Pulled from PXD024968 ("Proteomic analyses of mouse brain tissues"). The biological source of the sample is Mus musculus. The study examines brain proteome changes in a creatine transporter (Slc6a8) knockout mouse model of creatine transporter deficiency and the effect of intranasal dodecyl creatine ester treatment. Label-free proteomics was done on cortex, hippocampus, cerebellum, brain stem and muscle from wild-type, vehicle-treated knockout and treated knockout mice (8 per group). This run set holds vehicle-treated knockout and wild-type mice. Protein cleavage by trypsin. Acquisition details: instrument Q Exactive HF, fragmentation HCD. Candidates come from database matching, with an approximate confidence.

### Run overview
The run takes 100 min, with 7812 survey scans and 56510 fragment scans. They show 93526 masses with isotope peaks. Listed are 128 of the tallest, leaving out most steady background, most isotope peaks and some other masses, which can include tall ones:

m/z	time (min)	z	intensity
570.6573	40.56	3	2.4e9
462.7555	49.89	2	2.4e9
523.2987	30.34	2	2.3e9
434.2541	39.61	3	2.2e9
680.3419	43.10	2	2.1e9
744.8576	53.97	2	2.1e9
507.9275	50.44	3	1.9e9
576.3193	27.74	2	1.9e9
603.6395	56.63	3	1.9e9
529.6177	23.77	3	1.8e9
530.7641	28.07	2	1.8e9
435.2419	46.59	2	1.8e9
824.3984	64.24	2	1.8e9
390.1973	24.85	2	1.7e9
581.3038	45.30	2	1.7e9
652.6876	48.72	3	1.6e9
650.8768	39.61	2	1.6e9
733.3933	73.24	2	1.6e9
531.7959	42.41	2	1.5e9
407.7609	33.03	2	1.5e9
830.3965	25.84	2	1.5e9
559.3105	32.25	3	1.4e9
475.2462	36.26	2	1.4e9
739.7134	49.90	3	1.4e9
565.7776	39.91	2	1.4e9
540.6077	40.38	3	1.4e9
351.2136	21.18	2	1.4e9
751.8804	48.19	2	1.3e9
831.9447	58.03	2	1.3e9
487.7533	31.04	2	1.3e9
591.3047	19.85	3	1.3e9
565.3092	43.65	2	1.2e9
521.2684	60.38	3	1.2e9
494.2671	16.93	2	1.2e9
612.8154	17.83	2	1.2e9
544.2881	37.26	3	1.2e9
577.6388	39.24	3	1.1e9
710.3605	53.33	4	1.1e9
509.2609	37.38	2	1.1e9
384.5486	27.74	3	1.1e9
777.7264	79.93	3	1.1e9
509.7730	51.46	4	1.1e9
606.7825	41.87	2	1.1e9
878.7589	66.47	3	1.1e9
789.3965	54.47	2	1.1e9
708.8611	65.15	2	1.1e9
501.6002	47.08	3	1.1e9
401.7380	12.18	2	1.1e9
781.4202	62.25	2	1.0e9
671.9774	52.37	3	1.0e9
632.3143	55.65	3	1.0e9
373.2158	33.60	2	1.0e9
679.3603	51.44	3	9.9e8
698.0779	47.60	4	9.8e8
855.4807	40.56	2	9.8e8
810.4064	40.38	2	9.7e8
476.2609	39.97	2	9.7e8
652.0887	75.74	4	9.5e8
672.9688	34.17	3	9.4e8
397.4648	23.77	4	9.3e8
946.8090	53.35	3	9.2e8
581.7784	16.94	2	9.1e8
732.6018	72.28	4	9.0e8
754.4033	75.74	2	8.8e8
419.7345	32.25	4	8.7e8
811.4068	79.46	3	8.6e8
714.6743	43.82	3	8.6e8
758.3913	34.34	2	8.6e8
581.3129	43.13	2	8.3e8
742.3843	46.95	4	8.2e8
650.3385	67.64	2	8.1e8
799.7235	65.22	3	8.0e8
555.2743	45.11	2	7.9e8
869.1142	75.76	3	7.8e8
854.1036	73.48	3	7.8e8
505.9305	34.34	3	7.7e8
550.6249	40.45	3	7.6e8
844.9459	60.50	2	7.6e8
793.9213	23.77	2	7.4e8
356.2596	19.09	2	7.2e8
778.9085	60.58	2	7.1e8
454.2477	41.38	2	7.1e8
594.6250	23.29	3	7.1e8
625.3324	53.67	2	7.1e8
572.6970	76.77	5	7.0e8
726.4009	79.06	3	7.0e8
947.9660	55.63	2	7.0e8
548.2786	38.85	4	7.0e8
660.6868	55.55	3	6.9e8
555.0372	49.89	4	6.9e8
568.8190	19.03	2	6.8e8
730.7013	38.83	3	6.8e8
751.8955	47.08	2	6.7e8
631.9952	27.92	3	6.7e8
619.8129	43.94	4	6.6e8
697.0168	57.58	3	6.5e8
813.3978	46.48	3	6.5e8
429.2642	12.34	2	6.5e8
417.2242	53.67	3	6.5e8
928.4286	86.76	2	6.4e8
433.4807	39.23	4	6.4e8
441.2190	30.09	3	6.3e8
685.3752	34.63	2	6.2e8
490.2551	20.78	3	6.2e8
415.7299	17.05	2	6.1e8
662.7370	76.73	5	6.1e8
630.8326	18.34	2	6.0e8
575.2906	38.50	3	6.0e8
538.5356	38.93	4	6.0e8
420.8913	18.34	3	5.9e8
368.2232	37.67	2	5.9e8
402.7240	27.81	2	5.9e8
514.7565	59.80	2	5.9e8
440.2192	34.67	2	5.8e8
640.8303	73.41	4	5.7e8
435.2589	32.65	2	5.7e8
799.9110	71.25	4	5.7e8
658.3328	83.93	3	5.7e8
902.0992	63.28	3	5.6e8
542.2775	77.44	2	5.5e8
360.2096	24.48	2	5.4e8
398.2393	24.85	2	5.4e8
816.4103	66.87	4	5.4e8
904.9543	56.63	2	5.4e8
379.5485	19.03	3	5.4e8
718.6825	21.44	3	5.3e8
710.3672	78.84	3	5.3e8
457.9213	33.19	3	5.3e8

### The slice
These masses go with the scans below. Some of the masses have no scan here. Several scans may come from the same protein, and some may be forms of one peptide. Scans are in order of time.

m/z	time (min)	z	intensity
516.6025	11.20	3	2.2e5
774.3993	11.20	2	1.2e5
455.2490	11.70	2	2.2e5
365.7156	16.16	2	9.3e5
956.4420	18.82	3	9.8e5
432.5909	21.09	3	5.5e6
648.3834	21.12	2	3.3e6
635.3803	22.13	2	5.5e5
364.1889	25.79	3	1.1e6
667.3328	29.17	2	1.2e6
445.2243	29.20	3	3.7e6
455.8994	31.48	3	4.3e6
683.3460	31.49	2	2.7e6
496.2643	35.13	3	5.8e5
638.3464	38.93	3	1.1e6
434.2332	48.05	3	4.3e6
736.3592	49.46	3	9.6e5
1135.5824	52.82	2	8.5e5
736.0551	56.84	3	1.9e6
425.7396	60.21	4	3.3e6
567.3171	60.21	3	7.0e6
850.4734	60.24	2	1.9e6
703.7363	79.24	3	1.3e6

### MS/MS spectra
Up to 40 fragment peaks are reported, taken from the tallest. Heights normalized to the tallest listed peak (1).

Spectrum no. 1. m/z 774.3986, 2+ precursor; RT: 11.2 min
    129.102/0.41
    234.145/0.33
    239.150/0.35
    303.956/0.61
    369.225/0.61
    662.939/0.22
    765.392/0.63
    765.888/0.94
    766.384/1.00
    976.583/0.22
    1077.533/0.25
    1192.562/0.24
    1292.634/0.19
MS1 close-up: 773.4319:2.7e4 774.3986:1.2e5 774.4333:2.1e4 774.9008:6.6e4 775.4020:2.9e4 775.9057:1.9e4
Assignment: QKVDEKETNLESK [0.90]
Source protein: Smoothelin-like protein 1 (Smtnl1, Q99LM3)
What each peak is: y1-H2O (129.102); y2 (234.145); b2-H2O (239.150); p-H2O(2+) (765.392); p-NH3(2+) (765.888); p-NH3(2+)+i (766.384); y9 (1077.533); y10 (1192.562)

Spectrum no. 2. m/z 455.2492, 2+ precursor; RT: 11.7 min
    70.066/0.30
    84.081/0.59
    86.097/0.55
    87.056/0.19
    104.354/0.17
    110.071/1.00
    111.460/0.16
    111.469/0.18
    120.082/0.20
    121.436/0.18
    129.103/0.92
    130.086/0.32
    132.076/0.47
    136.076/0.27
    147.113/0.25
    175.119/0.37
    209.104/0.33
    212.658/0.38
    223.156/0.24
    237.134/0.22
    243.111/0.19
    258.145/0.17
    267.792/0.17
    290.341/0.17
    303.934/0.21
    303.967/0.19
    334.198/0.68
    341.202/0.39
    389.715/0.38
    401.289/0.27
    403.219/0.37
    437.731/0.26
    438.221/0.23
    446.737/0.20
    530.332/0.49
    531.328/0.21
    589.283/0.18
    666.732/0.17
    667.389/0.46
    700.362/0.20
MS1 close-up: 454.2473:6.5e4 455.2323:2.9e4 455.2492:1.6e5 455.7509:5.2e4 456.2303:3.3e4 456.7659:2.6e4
Assignment: NQHEIIR [0.95]
Source protein: Protein diaphanous homolog 1 (Diaph1, O08808)
What each peak is: immonium L/I (86.097); a1 (87.056); immonium H (110.071); y1 (175.119); b2 (243.111); y5(2+) (334.198); y6-NH3(2+) (389.715); y3 (401.289); p-NH3(2+) (446.737); y4 (530.332); y5 (667.389)

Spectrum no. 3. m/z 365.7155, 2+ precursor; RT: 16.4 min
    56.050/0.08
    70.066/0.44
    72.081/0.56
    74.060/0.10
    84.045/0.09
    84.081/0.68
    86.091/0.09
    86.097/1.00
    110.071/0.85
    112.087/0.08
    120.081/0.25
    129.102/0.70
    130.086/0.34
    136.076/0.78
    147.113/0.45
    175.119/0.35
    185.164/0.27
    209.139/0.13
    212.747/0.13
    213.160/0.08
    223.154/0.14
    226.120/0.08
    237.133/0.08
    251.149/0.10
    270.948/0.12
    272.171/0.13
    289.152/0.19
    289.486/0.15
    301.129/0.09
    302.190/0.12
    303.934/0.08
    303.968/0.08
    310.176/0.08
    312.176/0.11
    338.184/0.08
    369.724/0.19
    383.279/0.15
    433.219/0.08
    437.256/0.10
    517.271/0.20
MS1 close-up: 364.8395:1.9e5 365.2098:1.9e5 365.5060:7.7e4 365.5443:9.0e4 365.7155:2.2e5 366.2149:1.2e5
Assignment: KGPPGFK [0.30] or anything else [0.70]
Source protein: Collagen alpha-6(VI) chain (Col6a6, Q8C6K9), if the peptide is right
What each peak is: immonium P (70.066); immonium K-NH3 (84.081); immonium F (120.081); y1-H2O (129.102); y1-NH3 (130.086); y1 (147.113); b5 (437.256)

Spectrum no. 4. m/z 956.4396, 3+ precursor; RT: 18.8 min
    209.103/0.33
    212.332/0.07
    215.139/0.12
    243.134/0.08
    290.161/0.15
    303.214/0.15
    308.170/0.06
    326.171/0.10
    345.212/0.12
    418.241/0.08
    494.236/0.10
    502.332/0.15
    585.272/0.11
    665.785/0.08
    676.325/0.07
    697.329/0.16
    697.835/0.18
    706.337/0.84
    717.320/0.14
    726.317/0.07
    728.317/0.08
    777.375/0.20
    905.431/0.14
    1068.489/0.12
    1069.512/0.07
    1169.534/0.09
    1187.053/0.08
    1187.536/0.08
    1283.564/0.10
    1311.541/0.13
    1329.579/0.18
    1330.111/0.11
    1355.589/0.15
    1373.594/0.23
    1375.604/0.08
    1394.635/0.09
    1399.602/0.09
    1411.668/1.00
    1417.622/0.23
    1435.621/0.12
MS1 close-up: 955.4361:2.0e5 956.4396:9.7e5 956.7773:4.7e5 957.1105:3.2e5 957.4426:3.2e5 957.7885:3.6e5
Assignment: HAVGEPVSEQ[Deamidated]HWSSEHSAQHATEPTK [0.35] or HAVGEPVSEQHWSSEHSAQHATEPTK picked at isotope +1 [0.20] or anything else [0.45]
Source protein: Microtubule-associated protein (Map4, A0A0G2JFH2), if the peptide is right
What each peak is for the first candidate: b2 (209.103); b3-H2O (290.161); b3 (308.170); y3 (345.212); b5 (494.236); y10 (1069.512); y21(2+) (1187.536); y24(2+) (1330.111)

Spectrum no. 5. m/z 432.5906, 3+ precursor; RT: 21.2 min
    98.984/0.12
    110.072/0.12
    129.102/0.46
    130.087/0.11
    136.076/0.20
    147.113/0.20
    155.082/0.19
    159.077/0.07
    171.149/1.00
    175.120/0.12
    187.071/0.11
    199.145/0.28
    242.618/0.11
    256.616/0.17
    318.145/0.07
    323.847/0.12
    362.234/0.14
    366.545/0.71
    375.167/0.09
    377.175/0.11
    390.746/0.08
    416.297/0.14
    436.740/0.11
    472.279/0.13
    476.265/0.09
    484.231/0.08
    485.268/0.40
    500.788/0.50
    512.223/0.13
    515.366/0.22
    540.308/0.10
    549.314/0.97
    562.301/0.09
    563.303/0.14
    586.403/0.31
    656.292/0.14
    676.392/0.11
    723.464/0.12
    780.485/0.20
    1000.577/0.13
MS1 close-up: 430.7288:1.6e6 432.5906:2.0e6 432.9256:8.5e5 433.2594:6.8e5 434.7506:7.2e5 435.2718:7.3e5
Assignment: VVPGYGHAVLRK [0.99]
Source protein: Citrate synthase, mitochondrial (Cs, Q9CZU6)
What each peak is: immonium H (110.072); y1-H2O (129.102); y1-NH3 (130.087); immonium Y (136.076); y1 (147.113); internal-PG (155.082); a2 (171.149); b2 (199.145); internal-PGY (318.145); y6(2+) (362.234); y10(3+) (366.545); internal-PGYG (375.167); y7(2+) (390.746); y3 (416.297); y8(2+) (472.279); y9(2+) (500.788); internal-PGYGH (512.223); y4 (515.366); y10(2+) (549.314); y5 (586.403); y6 (723.464); y7 (780.485); y9 (1000.577)

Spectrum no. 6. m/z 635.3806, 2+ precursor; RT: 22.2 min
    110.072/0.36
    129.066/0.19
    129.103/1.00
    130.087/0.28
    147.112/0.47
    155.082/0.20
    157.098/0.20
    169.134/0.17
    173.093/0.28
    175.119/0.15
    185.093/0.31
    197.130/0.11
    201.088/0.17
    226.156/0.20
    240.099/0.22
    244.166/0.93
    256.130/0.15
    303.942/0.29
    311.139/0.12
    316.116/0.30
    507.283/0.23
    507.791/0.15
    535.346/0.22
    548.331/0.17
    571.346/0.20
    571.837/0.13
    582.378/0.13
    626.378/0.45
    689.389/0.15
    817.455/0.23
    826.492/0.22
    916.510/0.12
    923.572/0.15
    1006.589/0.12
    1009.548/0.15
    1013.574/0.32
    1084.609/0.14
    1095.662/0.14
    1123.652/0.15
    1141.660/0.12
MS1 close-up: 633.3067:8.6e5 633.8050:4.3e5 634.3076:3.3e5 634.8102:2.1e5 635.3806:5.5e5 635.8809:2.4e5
Assignment: not identified

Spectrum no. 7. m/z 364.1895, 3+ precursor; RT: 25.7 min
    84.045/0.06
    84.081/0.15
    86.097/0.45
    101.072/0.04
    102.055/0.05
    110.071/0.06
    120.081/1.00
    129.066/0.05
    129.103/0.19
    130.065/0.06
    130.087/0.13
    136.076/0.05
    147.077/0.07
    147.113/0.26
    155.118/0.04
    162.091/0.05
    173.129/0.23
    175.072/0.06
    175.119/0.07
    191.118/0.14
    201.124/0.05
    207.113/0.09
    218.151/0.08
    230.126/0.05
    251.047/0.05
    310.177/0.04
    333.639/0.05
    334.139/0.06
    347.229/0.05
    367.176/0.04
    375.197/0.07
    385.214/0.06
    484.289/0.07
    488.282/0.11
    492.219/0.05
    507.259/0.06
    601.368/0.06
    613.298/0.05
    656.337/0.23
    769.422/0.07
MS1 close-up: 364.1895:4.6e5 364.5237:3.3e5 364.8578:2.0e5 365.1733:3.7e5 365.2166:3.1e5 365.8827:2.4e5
Assignment: FSSLGDHSLK [0.99]
Source protein: Microtubule-associated protein (Map4, A0A0G2JFH2)
What each peak is: immonium K-NH3 (84.081); immonium L/I (86.097); immonium H (110.071); immonium F (120.081); y1-H2O (129.103); y1-NH3 (130.087); internal-SS-CO (147.077); y1 (147.113); internal-SL-CO (173.129); internal-SS (175.072); internal-SL (201.124); a2 (207.113); y3 (347.229); y7(2+) (385.214); y4 (484.289); y6 (656.337); y7 (769.422)

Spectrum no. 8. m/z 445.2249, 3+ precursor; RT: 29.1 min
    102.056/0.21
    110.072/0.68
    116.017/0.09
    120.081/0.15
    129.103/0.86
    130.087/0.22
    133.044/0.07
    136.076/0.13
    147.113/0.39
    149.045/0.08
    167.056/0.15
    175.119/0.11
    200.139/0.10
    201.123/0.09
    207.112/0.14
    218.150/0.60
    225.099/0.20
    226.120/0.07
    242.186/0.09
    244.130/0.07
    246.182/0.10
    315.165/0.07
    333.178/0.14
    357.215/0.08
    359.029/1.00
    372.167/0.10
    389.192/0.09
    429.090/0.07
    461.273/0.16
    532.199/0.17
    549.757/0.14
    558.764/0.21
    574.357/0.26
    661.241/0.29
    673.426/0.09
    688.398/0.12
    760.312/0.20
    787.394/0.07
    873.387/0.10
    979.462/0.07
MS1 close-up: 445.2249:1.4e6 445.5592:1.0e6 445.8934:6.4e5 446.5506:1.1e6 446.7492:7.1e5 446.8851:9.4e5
Assignment: HSFC[Carbamidomethyl]EVLKDAK [0.99]
Source protein: NADH-ubiquinone oxidoreductase 75 kDa subunit, mitochondrial (Ndufs1, Q91VD9)
What each peak is: immonium E (102.056); immonium H (110.072); immonium F (120.081); y1-H2O (129.103); y1-NH3 (130.087); immonium C(cam) (133.044); y1 (147.113); y2-H2O (200.139); y2-NH3 (201.123); y2 (218.150); b2 (225.099); internal-LK (242.186); internal-KD (244.130); y3-H2O (315.165); y3 (333.178); internal-LKD (357.215); b3 (372.167); y4 (461.273); b4 (532.199); b9-H2O(2+) (549.757); b9(2+) (558.764); y5 (574.357); b5 (661.241); y6 (673.426); b6 (760.312); b7 (873.387)

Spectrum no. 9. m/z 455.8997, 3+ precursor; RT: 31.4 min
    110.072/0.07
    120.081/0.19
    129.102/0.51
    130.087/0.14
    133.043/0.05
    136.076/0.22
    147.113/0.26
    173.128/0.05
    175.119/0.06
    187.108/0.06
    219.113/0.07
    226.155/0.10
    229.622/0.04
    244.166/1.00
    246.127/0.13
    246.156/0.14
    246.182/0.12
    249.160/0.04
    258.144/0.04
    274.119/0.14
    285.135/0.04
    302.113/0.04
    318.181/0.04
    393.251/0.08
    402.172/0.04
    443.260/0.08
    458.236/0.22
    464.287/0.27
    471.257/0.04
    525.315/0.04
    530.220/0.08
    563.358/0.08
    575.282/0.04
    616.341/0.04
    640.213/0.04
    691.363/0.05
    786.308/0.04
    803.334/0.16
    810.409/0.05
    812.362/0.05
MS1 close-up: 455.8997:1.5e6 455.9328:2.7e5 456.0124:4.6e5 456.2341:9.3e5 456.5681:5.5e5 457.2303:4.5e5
Assignment: C[Carbamidomethyl]LKDGGGDVAFVK [0.99]
Source protein: Serotransferrin (Tf, Q921I1)
What each peak is: immonium F (120.081); y1-H2O (129.102); y1-NH3 (130.087); a1 (133.043); y1 (147.113); a2 (246.127); y2 (246.182); b2 (274.119); internal-VAF (318.181); y3 (393.251); b8(2+) (402.172); y4 (464.287); y5 (563.358); b8-NH3 (786.308); b8 (803.334)

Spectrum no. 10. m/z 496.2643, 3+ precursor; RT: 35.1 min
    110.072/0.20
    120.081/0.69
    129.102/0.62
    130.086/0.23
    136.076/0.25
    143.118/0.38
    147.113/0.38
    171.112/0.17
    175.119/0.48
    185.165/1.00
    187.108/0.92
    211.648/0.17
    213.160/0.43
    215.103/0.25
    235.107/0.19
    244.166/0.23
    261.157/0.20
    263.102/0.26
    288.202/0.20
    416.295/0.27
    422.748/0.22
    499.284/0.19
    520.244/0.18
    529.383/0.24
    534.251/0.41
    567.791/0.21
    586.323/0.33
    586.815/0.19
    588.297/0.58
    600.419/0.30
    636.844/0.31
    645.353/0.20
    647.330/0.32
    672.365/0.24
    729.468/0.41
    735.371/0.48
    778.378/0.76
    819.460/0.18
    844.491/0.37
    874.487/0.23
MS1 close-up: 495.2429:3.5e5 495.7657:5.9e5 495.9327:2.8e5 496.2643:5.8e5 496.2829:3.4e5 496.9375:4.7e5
Assignment: DVTPEATKEVIER [0.90]
Source protein: Gephyrin (Gphn, Q8BUV3)
What each peak is: y1 (175.119); a2 (187.108); b2 (215.103); y4-NH3 (499.284); y10(2+) (586.323); y11(2+) (636.844); y5 (645.353); y7 (874.487)

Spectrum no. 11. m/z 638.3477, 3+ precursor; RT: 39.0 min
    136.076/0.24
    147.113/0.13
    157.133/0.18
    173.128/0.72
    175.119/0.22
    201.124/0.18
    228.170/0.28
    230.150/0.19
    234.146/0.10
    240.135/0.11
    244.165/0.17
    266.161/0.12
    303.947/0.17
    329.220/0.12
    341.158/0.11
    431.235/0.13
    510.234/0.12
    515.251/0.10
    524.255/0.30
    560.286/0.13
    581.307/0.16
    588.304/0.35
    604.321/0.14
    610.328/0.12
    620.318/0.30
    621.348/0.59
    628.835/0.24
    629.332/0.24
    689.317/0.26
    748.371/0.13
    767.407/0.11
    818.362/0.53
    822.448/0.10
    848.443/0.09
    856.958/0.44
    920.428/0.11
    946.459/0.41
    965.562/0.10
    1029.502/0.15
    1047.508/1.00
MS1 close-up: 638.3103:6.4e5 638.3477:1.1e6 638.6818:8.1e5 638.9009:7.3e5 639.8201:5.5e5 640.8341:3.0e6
Assignment: SIAVTRPNNLVHFTESK [0.90]
Source protein: E3 ubiquitin-protein ligase UBR4 (Ubr4, A2AN08)
What each peak is: y1 (147.113); a2 (173.128); b2 (201.124); y2 (234.146); a3 (244.165); y6 (748.371); b14-NH3(2+) (767.407); b8-NH3 (822.448); y15-NH3(2+) (848.443); y15(2+) (856.958)

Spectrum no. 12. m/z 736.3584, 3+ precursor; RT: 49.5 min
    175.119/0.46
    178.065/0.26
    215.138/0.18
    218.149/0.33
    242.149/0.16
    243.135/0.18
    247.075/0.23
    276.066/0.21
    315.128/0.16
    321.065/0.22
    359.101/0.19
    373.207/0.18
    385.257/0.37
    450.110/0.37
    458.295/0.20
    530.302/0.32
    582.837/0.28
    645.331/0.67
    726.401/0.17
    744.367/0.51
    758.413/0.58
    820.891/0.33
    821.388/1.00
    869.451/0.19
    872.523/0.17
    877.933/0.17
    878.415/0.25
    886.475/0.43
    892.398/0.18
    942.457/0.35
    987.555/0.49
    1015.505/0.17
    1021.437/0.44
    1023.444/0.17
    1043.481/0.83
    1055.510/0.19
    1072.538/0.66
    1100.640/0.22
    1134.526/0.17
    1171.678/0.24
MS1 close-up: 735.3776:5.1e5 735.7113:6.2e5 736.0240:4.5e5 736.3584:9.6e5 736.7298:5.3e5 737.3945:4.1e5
Assignment: no peptide assigned

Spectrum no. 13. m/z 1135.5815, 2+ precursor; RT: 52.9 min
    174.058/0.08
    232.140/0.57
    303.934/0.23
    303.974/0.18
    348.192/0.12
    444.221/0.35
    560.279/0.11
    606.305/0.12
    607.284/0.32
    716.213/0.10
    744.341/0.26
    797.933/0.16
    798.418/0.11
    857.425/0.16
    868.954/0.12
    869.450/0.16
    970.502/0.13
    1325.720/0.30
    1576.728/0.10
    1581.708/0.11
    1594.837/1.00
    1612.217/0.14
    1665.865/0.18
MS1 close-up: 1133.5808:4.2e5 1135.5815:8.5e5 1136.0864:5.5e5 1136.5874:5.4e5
Assignment: ALYADAAPGDKNLLLHYPDGR [0.99]
Source protein: Isoform 2 of Sarcalumenin (Srl, Q7TQ48-1)
What each peak is: y2 (232.140); b3 (348.192); y4 (444.221); y5 (607.284); y6 (744.341); y14(2+) (797.933); y7 (857.425); y16(2+) (868.954); y16(2+)+i (869.450); y8 (970.502); y11 (1325.720); y14 (1594.837); y15 (1665.865)

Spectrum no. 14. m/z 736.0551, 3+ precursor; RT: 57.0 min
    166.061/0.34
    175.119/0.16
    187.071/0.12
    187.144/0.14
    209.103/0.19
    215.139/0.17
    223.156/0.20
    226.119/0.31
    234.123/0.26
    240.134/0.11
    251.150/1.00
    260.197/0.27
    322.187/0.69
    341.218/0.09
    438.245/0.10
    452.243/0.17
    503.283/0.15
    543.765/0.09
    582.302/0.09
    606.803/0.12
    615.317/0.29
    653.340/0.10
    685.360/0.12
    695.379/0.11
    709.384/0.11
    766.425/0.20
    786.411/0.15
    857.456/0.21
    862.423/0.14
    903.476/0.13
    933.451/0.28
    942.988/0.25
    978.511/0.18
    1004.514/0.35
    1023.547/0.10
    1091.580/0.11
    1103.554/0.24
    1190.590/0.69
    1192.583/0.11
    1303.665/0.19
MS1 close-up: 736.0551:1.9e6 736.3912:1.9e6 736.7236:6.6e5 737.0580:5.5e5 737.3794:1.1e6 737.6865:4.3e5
Assignment: IHAPLFSHISGIATEEGADLK [0.99]
Source protein: Microtubule-associated protein (Map4, A0A0G2JFH2)
What each peak is: internal-EG (187.071); internal-HA (209.103); a2 (223.156); b2 (251.150); y2 (260.197); b3 (322.187); b8(2+) (452.243); y5 (503.283); y11-NH3(2+) (543.765); internal-PLFSH (582.302); b7 (766.425); y8 (862.423); b8 (903.476); y9 (933.451); y18(2+) (942.988); y19(2+) (978.511); y11 (1103.554); y12 (1190.590); y13 (1303.665)

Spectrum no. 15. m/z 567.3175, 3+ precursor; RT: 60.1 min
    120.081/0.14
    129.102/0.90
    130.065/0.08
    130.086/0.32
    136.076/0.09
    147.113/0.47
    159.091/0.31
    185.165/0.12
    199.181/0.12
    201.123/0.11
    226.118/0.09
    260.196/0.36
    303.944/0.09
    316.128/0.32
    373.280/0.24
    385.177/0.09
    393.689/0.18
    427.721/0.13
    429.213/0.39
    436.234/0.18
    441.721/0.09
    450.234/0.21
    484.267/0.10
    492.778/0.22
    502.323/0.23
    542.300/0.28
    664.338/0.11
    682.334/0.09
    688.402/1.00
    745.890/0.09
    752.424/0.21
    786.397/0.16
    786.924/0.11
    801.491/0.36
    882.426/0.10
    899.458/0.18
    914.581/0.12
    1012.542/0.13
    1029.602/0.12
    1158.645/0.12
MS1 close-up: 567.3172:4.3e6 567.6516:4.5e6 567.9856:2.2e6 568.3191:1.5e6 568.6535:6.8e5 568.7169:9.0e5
Assignment: KNNGKEDLIWEILK [0.99]
Source protein: Serotransferrin (Tf, Q921I1)
What each peak is: y1-H2O (129.102); y1-NH3 (130.086); y1 (147.113); immonium W (159.091); b2-NH3 (226.118); y2 (260.196); internal-WE (316.128); y3 (373.280); b7-NH3(2+) (385.177); b7(2+) (393.689); internal-IWE (429.213); b8-NH3(2+) (441.721); b8(2+) (450.234); y4 (502.323); b5 (542.300); b11(2+) (664.338); y5 (688.402); y6 (801.491); b8-NH3 (882.426); b8 (899.458); y7 (914.581); b9 (1012.542); y8 (1029.602); y9 (1158.645)

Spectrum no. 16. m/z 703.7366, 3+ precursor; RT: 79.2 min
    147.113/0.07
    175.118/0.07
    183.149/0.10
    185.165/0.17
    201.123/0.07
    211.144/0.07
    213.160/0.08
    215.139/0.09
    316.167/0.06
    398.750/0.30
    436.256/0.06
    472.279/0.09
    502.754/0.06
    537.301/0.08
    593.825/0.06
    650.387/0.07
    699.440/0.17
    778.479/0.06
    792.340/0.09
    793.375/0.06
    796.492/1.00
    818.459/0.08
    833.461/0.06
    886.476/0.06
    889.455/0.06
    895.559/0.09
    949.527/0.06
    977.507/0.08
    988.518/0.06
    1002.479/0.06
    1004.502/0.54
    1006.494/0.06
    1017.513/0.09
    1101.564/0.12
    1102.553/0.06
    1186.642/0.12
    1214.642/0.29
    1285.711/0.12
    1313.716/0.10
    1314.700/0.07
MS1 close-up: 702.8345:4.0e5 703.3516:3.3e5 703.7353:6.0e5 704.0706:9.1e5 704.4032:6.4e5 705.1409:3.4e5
Assignment: LVNQEVLADPLVPPQLTIK with a sodium ion in place of a proton (+21.982 Da) (unlocalised) [0.40] or anything else [0.60]
Source protein: NADH-ubiquinone oxidoreductase 75 kDa subunit, mitochondrial (Ndufs1, Q91VD9), if the peptide is right
What each peak is: y1 (147.113); internal-PL-CO (183.149); a2 (185.165); internal-PL (211.144); b2 (213.160); internal-LT (215.139); y7(2+) (398.750); internal-PPQL (436.256); internal-PPQLT (537.301); internal-PPQLTI (650.387); y6 (699.440); y7-H2O (778.479); y7 (796.492); y8 (895.559); b9 (1004.502); b10 (1101.564); a11 (1186.642); b11 (1214.642); a12 (1285.711); b12 (1313.716)

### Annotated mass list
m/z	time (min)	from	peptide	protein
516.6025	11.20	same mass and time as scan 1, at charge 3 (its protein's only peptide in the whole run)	QKVDEKETNLESK	Smtnl1 (rests on one peptide)
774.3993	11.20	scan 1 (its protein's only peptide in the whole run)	QKVDEKETNLESK	Smtnl1 (rests on one peptide)
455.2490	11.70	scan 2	NQHEIIR	Diaph1
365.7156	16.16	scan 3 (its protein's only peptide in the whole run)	KGPPGFK (only a guess)	Col6a6, if the peptide is right (rests on one peptide)
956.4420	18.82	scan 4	HAVGEPVSEQ[Deamidated]HWSSEHSAQHATEPTK (only a guess)	Map4, if the peptide is right
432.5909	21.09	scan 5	VVPGYGHAVLRK	Cs
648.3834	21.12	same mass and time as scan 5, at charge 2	VVPGYGHAVLRK	Cs
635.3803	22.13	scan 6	unlabelled	-
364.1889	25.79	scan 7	FSSLGDHSLK	Map4
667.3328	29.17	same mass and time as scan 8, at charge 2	HSFC[Carbamidomethyl]EVLKDAK	Ndufs1
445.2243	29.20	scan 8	HSFC[Carbamidomethyl]EVLKDAK	Ndufs1
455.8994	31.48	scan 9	C[Carbamidomethyl]LKDGGGDVAFVK	Tf
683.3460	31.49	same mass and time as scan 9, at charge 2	C[Carbamidomethyl]LKDGGGDVAFVK	Tf
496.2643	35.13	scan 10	DVTPEATKEVIER	Gphn
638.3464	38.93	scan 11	SIAVTRPNNLVHFTESK	Ubr4
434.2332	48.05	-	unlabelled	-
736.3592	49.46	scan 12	unlabelled	-
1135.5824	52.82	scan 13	ALYADAAPGDKNLLLHYPDGR	Srl
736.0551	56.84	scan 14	IHAPLFSHISGIATEEGADLK	Map4
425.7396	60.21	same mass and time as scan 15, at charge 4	KNNGKEDLIWEILK	Tf
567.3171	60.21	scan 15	KNNGKEDLIWEILK	Tf
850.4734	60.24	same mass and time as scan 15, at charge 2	KNNGKEDLIWEILK	Tf
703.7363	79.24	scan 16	LVNQEVLADPLVPPQLTIK, carrying a sodium ion in place of a proton (+21.982 Da) at an undetermined site (only a guess)	Ndufs1, if the peptide is right

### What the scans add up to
- Scans 7 and 14: 2 peptides of Microtubule-associated protein (Map4, A0A0G2JFH2). These scans cover residues 597-617 and 835-844 of its 1441 residues. Scan 4 may belong here too.
- Scans 9 and 15: 2 peptides of Serotransferrin (Tf, Q921I1). These scans cover residues 213-225 and 274-287 of its 697 residues.